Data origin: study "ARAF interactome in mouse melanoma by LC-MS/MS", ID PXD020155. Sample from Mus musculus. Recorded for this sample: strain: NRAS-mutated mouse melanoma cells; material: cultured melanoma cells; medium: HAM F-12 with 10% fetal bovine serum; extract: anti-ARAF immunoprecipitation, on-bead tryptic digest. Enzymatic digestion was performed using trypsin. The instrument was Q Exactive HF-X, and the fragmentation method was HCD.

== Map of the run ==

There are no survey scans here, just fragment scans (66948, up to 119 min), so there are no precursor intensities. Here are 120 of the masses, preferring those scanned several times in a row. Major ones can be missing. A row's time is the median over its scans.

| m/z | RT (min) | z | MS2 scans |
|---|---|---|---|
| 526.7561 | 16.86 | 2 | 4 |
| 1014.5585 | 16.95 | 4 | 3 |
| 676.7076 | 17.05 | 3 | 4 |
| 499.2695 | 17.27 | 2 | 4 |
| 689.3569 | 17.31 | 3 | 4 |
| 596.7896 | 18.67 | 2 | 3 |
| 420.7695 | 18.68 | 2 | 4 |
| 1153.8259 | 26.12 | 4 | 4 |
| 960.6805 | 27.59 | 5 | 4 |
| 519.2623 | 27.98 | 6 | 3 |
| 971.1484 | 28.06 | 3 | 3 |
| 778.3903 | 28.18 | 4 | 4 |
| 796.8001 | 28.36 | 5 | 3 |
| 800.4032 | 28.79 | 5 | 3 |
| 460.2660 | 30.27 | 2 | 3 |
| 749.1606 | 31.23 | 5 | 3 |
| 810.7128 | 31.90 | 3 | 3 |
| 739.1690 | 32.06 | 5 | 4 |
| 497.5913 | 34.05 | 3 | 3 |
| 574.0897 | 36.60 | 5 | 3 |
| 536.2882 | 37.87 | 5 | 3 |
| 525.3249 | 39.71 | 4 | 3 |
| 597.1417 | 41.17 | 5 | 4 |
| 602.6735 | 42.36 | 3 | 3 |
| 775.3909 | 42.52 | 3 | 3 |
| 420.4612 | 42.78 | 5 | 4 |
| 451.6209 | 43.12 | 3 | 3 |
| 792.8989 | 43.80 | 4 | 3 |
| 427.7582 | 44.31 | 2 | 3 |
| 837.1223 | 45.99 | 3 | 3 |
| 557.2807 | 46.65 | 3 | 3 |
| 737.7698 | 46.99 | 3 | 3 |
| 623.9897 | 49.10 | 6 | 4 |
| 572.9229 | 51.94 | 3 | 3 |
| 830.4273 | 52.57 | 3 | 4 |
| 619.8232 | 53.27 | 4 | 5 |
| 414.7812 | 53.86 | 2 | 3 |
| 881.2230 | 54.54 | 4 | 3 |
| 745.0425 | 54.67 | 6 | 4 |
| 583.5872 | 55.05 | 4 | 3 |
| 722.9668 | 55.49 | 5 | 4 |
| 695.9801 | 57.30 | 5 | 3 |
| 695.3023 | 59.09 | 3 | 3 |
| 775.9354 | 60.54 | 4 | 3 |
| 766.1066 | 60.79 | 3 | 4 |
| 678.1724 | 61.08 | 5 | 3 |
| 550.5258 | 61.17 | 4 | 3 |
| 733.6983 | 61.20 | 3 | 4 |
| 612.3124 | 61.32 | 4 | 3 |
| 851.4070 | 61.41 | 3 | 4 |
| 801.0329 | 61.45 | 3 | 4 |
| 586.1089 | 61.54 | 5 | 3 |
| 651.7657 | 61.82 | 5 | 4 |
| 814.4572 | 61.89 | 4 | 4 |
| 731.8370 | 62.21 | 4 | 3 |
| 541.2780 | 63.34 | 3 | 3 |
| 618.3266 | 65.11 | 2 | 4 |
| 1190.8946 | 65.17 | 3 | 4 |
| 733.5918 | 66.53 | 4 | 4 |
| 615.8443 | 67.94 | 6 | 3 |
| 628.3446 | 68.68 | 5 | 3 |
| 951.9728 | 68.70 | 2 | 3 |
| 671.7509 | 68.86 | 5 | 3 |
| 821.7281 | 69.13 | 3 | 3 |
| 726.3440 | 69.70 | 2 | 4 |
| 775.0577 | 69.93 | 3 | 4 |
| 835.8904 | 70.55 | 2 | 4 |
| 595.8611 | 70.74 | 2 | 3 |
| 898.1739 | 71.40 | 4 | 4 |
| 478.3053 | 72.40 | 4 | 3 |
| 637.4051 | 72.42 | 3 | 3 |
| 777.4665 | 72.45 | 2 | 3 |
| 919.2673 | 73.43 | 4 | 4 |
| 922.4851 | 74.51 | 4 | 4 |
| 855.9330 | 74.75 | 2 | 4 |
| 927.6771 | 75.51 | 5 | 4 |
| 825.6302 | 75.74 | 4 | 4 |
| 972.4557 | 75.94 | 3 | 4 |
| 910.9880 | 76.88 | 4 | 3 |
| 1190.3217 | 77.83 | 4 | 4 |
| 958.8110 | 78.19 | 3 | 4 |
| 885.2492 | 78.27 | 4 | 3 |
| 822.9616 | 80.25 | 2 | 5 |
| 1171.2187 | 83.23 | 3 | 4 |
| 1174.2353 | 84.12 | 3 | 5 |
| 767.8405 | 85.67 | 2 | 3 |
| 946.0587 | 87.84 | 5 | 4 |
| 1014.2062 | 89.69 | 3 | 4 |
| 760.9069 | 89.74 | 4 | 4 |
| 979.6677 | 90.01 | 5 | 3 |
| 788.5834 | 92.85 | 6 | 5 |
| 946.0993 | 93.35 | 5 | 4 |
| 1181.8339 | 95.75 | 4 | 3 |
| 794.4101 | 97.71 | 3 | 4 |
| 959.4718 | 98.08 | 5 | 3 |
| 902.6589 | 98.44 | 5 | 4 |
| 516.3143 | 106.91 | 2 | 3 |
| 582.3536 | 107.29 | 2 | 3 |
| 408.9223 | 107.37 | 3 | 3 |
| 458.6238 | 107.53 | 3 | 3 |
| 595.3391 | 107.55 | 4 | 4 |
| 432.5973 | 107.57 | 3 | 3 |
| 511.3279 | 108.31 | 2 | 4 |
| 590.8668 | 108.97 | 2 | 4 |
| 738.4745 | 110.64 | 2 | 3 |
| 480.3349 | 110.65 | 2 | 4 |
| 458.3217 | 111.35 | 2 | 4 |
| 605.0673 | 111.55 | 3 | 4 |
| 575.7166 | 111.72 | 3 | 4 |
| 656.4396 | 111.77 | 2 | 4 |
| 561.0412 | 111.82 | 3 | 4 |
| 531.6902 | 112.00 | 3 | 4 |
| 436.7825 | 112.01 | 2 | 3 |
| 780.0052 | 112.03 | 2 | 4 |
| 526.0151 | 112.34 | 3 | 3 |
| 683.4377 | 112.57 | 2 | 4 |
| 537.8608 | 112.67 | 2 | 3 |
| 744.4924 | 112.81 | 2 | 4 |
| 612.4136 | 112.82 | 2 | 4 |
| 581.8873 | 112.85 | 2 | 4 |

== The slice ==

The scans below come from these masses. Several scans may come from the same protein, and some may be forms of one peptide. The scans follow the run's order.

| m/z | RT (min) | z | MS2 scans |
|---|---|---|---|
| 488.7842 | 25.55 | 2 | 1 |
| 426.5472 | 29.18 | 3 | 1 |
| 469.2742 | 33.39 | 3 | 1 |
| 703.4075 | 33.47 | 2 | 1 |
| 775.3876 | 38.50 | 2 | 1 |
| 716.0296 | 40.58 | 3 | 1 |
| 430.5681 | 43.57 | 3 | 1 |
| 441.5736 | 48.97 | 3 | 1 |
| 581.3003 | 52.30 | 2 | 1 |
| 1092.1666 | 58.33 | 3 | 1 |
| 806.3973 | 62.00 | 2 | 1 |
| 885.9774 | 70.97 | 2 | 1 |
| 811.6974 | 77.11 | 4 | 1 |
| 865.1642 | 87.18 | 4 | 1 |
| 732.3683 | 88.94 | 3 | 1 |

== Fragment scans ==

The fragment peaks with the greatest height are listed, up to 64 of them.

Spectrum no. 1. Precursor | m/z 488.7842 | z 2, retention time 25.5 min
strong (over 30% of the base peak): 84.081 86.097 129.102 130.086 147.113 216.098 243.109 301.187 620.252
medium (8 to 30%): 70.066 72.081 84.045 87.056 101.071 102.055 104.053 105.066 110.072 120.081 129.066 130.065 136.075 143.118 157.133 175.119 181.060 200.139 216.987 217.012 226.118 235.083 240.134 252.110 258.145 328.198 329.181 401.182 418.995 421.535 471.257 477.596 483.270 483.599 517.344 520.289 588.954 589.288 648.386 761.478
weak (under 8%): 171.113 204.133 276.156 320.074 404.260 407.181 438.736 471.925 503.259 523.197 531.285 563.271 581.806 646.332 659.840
Ranking:
- SQLMLTRK	almost certain
Protein: KAT8 regulatory NSL complex subunit 1 (Kansl1, Q80TG1)
Labelled peaks: immonium Q-NH3 at 84.045, immonium K-NH3 at 84.081, immonium L/I at 86.097, immonium Q at 101.071, immonium M at 104.053, y1-H2O at 129.102, y1-NH3 at 130.086, y1 at 147.113, b2 at 216.098, a3 at 301.187, b3 at 329.181, y3 at 404.260, y4 at 517.344, y5 at 648.386, y6 at 761.478

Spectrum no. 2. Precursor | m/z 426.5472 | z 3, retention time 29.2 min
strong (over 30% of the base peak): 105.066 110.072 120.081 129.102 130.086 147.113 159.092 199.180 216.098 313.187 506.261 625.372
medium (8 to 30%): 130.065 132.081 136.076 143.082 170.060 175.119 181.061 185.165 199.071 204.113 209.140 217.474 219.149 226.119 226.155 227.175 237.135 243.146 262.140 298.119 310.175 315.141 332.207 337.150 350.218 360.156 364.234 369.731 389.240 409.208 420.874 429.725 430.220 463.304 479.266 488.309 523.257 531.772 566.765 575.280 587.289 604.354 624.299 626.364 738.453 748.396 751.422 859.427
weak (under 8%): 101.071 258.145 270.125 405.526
Ranking:
- SQWQNKPFDK	almost certain
Protein: KAT8 regulatory NSL complex subunit 1 (Kansl1, Q80TG1)
Labelled peaks: immonium Q at 101.071, immonium F at 120.081, y1-H2O at 129.102, y1-NH3 at 130.086, y1 at 147.113, immonium W at 159.092, b2-NH3 at 199.071, b2 at 216.098, y2 at 262.140, internal PFD at 360.156, y3 at 409.208, prec-NH3 3+ at 420.874, y7-H2O 2+ at 429.725, y7-NH3 2+ at 430.220, y4 at 506.261, y8-NH3 2+ at 523.257, y8 2+ at 531.772, y9-NH3 2+ at 587.289, y6 at 748.396, y7-NH3 at 859.427
Likely co-fragmented peptide: IIHVLEK (2+, m/z 426.27): b2 at 227.175, b3 at 364.234, y3 at 389.240, b4 at 463.304, y4 at 488.309, y6 at 738.453

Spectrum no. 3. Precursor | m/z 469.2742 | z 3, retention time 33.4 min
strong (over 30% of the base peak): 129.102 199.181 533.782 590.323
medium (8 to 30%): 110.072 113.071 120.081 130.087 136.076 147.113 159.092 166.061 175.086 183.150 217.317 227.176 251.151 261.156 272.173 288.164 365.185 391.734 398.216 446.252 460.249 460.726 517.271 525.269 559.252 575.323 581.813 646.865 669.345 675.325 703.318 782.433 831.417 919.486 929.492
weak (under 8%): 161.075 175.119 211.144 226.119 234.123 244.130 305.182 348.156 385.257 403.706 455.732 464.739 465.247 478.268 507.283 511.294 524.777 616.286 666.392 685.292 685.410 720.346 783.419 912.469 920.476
Ranking:
- LIIHFRDIHNK	almost certain
Protein: Mediator of RNA polymerase II transcription subunit 15 (Med15, Q924H2)
Labelled peaks: immonium H at 110.072, immonium F at 120.081, y1-H2O at 129.102, y1-NH3 at 130.087, y1 at 147.113, a2 at 199.181, b2 at 227.176, y2-NH3 at 244.130, internal IH at 251.151, y2 at 261.156, y3 at 398.216, y7 2+ at 465.247, y4 at 511.294, y8-H2O 2+ at 524.777, y8-NH3 2+ at 525.269, y8 2+ at 533.782, y9-NH3 2+ at 581.813, y9 2+ at 590.323, y10 2+ at 646.865, y6 at 782.433, y7-NH3 at 912.469, y7 at 929.492

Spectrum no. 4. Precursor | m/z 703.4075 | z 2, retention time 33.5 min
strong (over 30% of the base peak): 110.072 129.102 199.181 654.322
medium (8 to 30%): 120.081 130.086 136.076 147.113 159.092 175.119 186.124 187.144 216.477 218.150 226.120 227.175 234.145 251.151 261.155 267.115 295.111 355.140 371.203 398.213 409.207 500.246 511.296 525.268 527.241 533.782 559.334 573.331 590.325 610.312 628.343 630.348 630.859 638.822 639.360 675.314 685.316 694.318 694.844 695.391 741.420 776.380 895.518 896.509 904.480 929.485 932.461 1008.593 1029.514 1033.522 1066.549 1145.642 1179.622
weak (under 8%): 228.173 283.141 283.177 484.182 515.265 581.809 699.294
Same neutral mass as scan 3, in a different charge state and at about the same time. The peaks in common include scan 3's b2, y1, y2, y3, y4, y7, y8 2+ and y9 2+.
Ranking:
- LIIHFRDIHNK	almost certain
Protein: Mediator of RNA polymerase II transcription subunit 15 (Med15, Q924H2)
Labelled peaks: immonium H at 110.072, immonium F at 120.081, y1-H2O at 129.102, y1-NH3 at 130.086, y1 at 147.113, a2 at 199.181, b2 at 227.175, y2 at 261.155, y3 at 398.213, y4 at 511.296, y8-NH3 2+ at 525.268, y8 2+ at 533.782, b9 2+ at 573.331, y9-NH3 2+ at 581.809, y9 2+ at 590.325, b10 2+ at 630.348, b7 at 895.518, y7 at 929.485, b8 at 1008.593, y8 at 1066.549, b9 at 1145.642, y9 at 1179.622

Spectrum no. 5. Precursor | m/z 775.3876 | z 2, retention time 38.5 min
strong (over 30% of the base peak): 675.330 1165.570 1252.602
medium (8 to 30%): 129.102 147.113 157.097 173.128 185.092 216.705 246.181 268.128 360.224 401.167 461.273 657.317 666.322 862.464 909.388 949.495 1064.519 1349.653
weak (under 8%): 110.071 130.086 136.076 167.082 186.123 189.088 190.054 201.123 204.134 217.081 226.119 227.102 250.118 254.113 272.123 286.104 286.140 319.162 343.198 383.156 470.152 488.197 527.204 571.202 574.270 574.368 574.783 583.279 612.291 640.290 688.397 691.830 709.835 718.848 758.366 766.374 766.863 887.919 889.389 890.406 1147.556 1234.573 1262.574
Ranking:
- LSPSTDSSSNLTNVK	almost certain
Protein: KAT8 regulatory NSL complex subunit 1 (Kansl1, Q80TG1)
Labelled peaks: y1-H2O at 129.102, y1-NH3 at 130.086, y1 at 147.113, internal SP-CO at 157.097, internal SP-H2O at 167.082, a2 at 173.128, internal SP at 185.092, internal ST at 189.088, b2 at 201.123, internal TD at 217.081, y2 at 246.181, internal SPS-H2O at 254.113, internal PST-H2O at 268.128, internal SPS at 272.123, internal PST at 286.140, y3-NH3 at 343.198, y3 at 360.224, internal PSTD at 401.167, y4 at 461.273, internal PSTDS at 488.197, y13-H2O 2+ at 666.322, y13 2+ at 675.330, y6 at 688.397, y14-H2O 2+ at 709.835, y14 2+ at 718.848, y8 at 862.464, y9 at 949.495, y10 at 1064.519, y11-H2O at 1147.556, y11 at 1165.570, y12 at 1252.602, y13 at 1349.653

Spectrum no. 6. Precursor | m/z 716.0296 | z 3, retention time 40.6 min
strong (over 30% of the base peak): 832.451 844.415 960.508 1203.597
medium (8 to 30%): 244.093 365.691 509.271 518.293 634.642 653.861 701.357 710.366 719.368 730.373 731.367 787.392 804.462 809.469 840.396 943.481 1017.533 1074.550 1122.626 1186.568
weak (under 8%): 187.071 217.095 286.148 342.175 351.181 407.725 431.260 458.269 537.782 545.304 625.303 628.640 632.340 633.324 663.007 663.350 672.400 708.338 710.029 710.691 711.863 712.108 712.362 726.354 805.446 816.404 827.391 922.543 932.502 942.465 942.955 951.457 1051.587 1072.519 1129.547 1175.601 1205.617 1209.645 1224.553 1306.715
Ranking:
- RSLTSSSLQGGEVGGPDSGNLK	almost certain
Protein: KAT8 regulatory NSL complex subunit 1 (Kansl1, Q80TG1)
Labelled peaks: internal GE at 187.071, internal GGE at 244.093, b7-H2O 2+ at 351.181, y7 2+ at 365.691, b8-H2O 2+ at 407.725, y4 at 431.260, b4 at 458.269, b10 2+ at 509.271, y5 at 518.293, b11 2+ at 537.782, b5 at 545.304, b6 at 632.340, y6 at 633.324, b7-H2O at 701.357, prec-H2O 3+ at 710.029, prec-H2O 3+ isotope at 710.366, y7-H2O at 712.362, b7 at 719.368, y7 at 730.373, y8 at 787.392, a8 at 804.462, y9-NH3 at 827.391, b8 at 832.451, y9 at 844.415, y10 at 943.481, b9 at 960.508, b10 at 1017.533, y11 at 1072.519, b11 at 1074.550, y12 at 1129.547, a12 at 1175.601, y13 at 1186.568, b12 at 1203.597

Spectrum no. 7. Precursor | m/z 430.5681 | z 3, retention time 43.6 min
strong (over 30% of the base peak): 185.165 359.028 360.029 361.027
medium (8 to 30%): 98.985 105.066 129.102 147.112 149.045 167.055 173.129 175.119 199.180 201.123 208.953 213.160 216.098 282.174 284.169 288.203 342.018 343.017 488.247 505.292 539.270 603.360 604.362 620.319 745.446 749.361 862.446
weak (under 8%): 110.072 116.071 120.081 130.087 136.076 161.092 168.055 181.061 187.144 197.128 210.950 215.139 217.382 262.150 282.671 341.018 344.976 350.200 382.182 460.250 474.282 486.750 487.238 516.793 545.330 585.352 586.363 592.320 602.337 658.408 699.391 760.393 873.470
Ranking:
- LVSQIEDAMRK	almost certain
Protein: Mediator of RNA polymerase II transcription subunit 15 (Med15, Q924H2)
Labelled peaks: y1-H2O at 129.102, y1-NH3 at 130.087, y1 at 147.112, a2 at 185.165, b2 at 213.160, y8-H2O 2+ at 486.750, y8-NH3 2+ at 487.238, y4 at 505.292, y9 2+ at 539.270, y5 at 620.319, y6 at 749.361, y7 at 862.446

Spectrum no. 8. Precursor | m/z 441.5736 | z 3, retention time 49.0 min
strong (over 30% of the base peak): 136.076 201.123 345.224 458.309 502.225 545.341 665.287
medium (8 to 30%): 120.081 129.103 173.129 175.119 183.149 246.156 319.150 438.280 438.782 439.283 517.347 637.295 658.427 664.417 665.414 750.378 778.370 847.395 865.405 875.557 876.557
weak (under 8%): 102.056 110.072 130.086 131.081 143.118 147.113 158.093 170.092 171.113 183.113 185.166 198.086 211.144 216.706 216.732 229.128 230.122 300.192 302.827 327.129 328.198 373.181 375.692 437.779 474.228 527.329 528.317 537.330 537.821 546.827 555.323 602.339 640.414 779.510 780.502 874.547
Ranking:
- TRDEYLSLVAR	almost certain
Protein: Mediator of RNA polymerase II transcription subunit 15 (Med15, Q924H2)
Labelled peaks: immonium E at 102.056, immonium Y at 136.076, internal VA-CO at 143.118, y1-NH3 at 158.093, internal VA at 171.113, internal LS-CO at 173.129, y1 at 175.119, internal LS-H2O at 183.113, internal LS at 201.123, y2-NH3 at 229.128, y2 at 246.156, internal SLV at 300.192, y3-NH3 at 328.198, y3 at 345.224, b3 at 373.181, y4 at 458.309, a4 at 474.228, b4 at 502.225, y5-H2O at 527.329, y5-NH3 at 528.317, y5 at 545.341, a5 at 637.295, y6-H2O at 640.414, y6 at 658.427, b5 at 665.287, a6 at 750.378, b6 at 778.370, b7-H2O at 847.395, b7 at 865.405

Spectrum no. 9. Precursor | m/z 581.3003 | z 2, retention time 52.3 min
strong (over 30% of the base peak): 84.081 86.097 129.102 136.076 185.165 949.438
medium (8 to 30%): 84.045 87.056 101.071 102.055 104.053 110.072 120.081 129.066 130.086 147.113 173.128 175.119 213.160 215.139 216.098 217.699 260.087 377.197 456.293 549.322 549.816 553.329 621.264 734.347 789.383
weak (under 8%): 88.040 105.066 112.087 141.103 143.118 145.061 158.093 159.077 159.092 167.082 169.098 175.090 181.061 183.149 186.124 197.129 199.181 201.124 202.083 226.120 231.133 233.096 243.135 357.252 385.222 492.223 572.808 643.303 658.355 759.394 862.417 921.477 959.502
Against scan 7, the neutral mass is about 128.10 Da lighter. Shared peaks include that scan's b2. Moved by the same mass: scan 7's y4 to 377.197 (y3 here), y5 to 492.223 (y4 here), y6 to 621.264 (y5 here), y7 to 734.347 (y6 here).
Ranking:
- LVSQIEDAMR	almost certain
Protein: Mediator of RNA polymerase II transcription subunit 15 (Med15, Q924H2)
Labelled peaks: immonium E-H2O at 84.045, immonium L/I at 86.097, immonium D at 88.040, immonium Q at 101.071, immonium E at 102.055, immonium M at 104.053, immonium R-NH3 at 112.087, y1-NH3 at 158.093, y1 at 175.119, a2 at 185.165, b2 at 213.160, y3 at 377.197, y4 at 492.223, y5 at 621.264, y6 at 734.347, y7 at 862.417, y8 at 949.438

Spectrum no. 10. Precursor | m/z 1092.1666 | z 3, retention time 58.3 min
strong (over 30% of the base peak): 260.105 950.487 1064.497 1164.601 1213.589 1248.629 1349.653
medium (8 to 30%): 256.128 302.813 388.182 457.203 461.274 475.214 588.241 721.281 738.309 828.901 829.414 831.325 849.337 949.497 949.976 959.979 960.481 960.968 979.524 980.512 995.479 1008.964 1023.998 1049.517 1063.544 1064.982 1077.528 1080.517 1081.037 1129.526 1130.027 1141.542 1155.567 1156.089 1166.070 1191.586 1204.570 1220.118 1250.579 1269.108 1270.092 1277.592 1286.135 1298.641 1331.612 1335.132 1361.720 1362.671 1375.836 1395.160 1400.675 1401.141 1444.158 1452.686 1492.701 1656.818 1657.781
Against scan 5, the neutral mass is about 1724.72 Da heavier. The peaks in common include that scan's y4, y9 and y13.
Ranking:
- SSVNSMDQPALQGSSRLS(+79.97)PSTDSSSNLTNVK	about even
- SSVNSMDQPALQGSS(+79.97)RLSPSTDSSSNLTNVK	less likely
- SSVNSMDQPALQGS(+79.97)SRLSPSTDSSSNLTNVK	less likely
Too few site-determining ions to place the modification firmly.
Protein: KAT8 regulatory NSL complex subunit 1 (Kansl1, Q80TG1)
Labelled peaks (first sequence): b3-H2O at 256.128, b4 at 388.182, b5-H2O at 457.203, y4 at 461.274, b5 at 475.214, b6-H2O at 588.241, b7 at 721.281, b8-H2O at 831.325, b8 at 849.337, y9 at 949.497, y19-H3PO4 2+ at 959.979, y19-H3PO4 2+ isotope at 960.481, y19 2+ at 1008.964, y20-H3PO4 2+ at 1023.998, y20-NH3 2+ at 1064.497, y21 2+ at 1129.526, y21 2+ isotope at 1130.027, y23-H3PO4 2+ at 1164.601, y23-H2O 2+ at 1204.570, y23 2+ at 1213.589, y24-NH3 2+ at 1269.108, y24 2+ at 1277.592, y25-H3PO4 2+ at 1286.135, y25 2+ at 1335.132, y13 at 1349.653, y27-H3PO4 2+ at 1395.160, y27 2+ at 1444.158

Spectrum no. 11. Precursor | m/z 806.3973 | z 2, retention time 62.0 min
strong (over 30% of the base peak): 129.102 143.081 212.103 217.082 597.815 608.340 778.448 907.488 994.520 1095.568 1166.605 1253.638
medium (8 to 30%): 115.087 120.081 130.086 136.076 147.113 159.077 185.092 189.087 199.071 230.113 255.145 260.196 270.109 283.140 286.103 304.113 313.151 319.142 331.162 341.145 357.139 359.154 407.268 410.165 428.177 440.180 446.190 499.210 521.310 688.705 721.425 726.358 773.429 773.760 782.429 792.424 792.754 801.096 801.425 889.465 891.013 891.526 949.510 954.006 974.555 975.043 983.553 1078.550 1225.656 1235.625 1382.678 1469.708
Ranking:
- AASESATSEGLSNFLK	almost certain
Protein: KAT8 regulatory NSL complex subunit 1 (Kansl1, Q80TG1)
Labelled peaks: a2 at 115.087, immonium F at 120.081, y1-H2O at 129.102, y1-NH3 at 130.086, b2 at 143.081, y1 at 147.113, internal AS at 159.077, internal TS at 189.087, internal SE-H2O at 199.071, b3-H2O at 212.103, internal SE at 217.082, b3 at 230.113, y2 at 260.196, internal SES-H2O at 286.103, internal SES at 304.113, a4 at 331.162, b4-H2O at 341.145, b4 at 359.154, y3 at 407.268, b5-H2O at 428.177, b5 at 446.190, b6-H2O at 499.210, y4 at 521.310, y5 at 608.340, y6 at 721.425, y14-H2O 2+ at 726.358, y7 at 778.448, y8 at 907.488, y9 at 994.520, y10-NH3 at 1078.550, y10 at 1095.568, y11 at 1166.605, y12-H2O at 1235.625, y12 at 1253.638, y13 at 1382.678, y14 at 1469.708

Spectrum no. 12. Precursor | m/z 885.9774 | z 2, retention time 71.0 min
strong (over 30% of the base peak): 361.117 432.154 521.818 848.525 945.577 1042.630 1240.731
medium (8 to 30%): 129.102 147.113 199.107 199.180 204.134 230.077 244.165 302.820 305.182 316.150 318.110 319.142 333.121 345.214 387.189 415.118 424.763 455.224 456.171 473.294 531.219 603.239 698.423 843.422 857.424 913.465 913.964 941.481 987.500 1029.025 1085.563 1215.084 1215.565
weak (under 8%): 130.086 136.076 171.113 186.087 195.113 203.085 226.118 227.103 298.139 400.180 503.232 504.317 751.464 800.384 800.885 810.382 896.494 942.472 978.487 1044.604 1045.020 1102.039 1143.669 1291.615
Ranking:
- NDMAVPTPPPPPVLPTK	almost certain
Protein: Mediator of RNA polymerase II transcription subunit 15 (Med15, Q924H2)
Labelled peaks: y1-H2O at 129.102, y1-NH3 at 130.086, y1 at 147.113, internal AV at 171.113, internal PP at 195.113, internal PT at 199.107, internal MA at 203.085, b2 at 230.077, internal DMA at 318.110, a3 at 333.121, y3 at 345.214, b3 at 361.117, y8 2+ at 424.763, b4 at 432.154, y9 2+ at 473.294, internal PPPVL at 504.317, y10 2+ at 521.818, b5 at 531.219, y7 at 751.464, y8 at 848.525, y9 at 945.577, y10 at 1042.630, y11 at 1143.669, y12 at 1240.731

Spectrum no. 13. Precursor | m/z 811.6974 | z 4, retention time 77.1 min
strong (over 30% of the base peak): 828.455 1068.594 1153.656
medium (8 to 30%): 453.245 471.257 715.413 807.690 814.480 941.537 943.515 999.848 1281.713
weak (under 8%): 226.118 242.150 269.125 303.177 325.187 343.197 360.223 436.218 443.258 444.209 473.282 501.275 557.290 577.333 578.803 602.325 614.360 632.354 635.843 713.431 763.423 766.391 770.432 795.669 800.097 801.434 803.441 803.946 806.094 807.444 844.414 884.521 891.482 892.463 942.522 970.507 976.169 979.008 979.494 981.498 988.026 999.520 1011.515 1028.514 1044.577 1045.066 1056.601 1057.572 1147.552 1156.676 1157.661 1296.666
Ranking:
- QVERHLQHQLGGFLETTLSKLPNLESLR	highly likely
Protein: KAT8 regulatory NSL complex subunit 1 (Kansl1, Q80TG1)
Labelled peaks: b9 2+ at 578.803, b6 at 763.423, b21 3+ at 806.094, prec-NH3 4+ at 807.444, prec-NH3 4+ isotope at 807.690, y7 at 828.455, b7 at 891.482, y8 at 941.537, b17-H2O 2+ at 979.008, b17-NH3 2+ at 979.494, b17 2+ at 988.026, b8-NH3 at 1011.515, y19 2+ at 1044.577, y10 at 1156.676

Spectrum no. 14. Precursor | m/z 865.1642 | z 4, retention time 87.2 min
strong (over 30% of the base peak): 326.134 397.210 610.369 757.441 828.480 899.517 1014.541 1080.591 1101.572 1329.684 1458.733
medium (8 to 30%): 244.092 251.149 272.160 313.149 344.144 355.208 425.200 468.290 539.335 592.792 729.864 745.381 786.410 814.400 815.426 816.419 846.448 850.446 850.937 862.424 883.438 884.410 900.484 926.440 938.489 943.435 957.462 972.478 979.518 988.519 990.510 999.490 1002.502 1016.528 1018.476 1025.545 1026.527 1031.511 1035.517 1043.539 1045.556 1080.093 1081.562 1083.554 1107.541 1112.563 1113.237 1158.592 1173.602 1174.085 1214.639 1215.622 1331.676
Ranking:
- EVDVQSLKGSPDEENEEIEDLSDAAFAALHAK picked at isotope +1	almost certain
Protein: KAT8 regulatory NSL complex subunit 1 (Kansl1, Q80TG1)
Labelled peaks: internal EN at 244.092, internal LH at 251.149, b3-H2O at 326.134, b3 at 344.144, y3 at 355.208, b4-H2O at 425.200, y4 at 468.290, y5 at 539.335, y6 at 610.369, y14 2+ at 729.864, y7 at 757.441, y15 2+ at 786.410, y8 at 828.480, y16 2+ at 850.937, y9 at 899.517, b9-H2O at 938.489, b17 2+ at 943.435, y18 2+ at 972.478, y10 at 1014.541, b10-H2O at 1025.545, b10-NH3 at 1026.527, b10 at 1043.539, y11-H2O at 1083.554, y11 at 1101.572, y12 at 1214.639, y13 at 1329.684, y14 at 1458.733

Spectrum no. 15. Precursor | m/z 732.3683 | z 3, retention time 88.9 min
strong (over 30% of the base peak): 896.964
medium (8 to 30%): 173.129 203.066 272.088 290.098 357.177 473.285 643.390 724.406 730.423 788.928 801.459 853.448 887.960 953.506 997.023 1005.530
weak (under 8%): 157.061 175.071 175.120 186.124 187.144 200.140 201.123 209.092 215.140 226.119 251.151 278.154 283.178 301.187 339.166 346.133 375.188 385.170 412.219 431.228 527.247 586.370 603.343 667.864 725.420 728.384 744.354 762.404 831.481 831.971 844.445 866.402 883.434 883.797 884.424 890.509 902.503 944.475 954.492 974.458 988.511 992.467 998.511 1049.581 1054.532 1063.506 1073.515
Ranking:
- SDSISEELERFTASGIANLR	almost certain
Protein: KAT8 regulatory NSL complex subunit 1 (Kansl1, Q80TG1)
Labelled peaks: internal SI-CO at 173.129, a2 at 175.071, y1 at 175.120, internal SI at 201.123, b2 at 203.066, b3-H2O at 272.088, b3 at 290.098, b4-H2O at 385.170, y4 at 473.285, y5 at 586.370, y11 2+ at 603.343, y6 at 643.390, y12 2+ at 667.864, y13 2+ at 724.406, y7 at 730.423, y14 2+ at 788.928, y8 at 801.459, y15-H2O 2+ at 844.445, y15 2+ at 853.448, y16-H2O 2+ at 887.960, y16 2+ at 896.964, y9 at 902.503, y17 2+ at 953.506, y18-NH3 2+ at 988.511, y18 2+ at 997.023, y10 at 1049.581, y19 2+ at 1054.532

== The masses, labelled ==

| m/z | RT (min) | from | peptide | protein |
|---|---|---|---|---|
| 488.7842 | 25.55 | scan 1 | SQLMLTRK | Kansl1 |
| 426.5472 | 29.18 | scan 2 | SQWQNKPFDK | Kansl1 |
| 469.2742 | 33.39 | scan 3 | LIIHFRDIHNK | Med15 |
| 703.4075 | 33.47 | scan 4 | LIIHFRDIHNK | Med15 |
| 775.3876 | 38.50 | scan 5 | LSPSTDSSSNLTNVK | Kansl1 |
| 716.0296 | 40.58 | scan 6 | RSLTSSSLQGGEVGGPDSGNLK | Kansl1 |
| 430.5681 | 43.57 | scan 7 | LVSQIEDAMRK | Med15 |
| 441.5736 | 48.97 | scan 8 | TRDEYLSLVAR | Med15 |
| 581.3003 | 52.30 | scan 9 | LVSQIEDAMR | Med15 |
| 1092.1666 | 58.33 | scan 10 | SSVNSMDQPALQGSSRLS(+79.97)PSTDSSSNLTNVK (site uncertain) | Kansl1 |
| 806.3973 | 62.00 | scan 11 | AASESATSEGLSNFLK | Kansl1 |
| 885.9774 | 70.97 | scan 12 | NDMAVPTPPPPPVLPTK | Med15 |
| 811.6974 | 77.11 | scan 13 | QVERHLQHQLGGFLETTLSKLPNLESLR | Kansl1 |
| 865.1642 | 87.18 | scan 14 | EVDVQSLKGSPDEENEEIEDLSDAAFAALHAK picked at isotope +1 | Kansl1 |
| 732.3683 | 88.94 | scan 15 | SDSISEELERFTASGIANLR | Kansl1 |

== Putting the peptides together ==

- Scans 1, 2, 5, 6, 10, 11, 13, 14 and 15: 9 peptides of KAT8 regulatory NSL complex subunit 1 (Kansl1, Q80TG1). These scans cover residues 181-202, 232-262, 312-339, 342-349, 357-392, 682-691 and 823-854 of its 1036 residues.
- Scans 3, 4, 7, 8, 9 and 12: 5 peptides of Mediator of RNA polymerase II transcription subunit 15 (Med15, Q924H2). These scans cover residues 19-29, 51-72 and 598-614 of its 789 residues.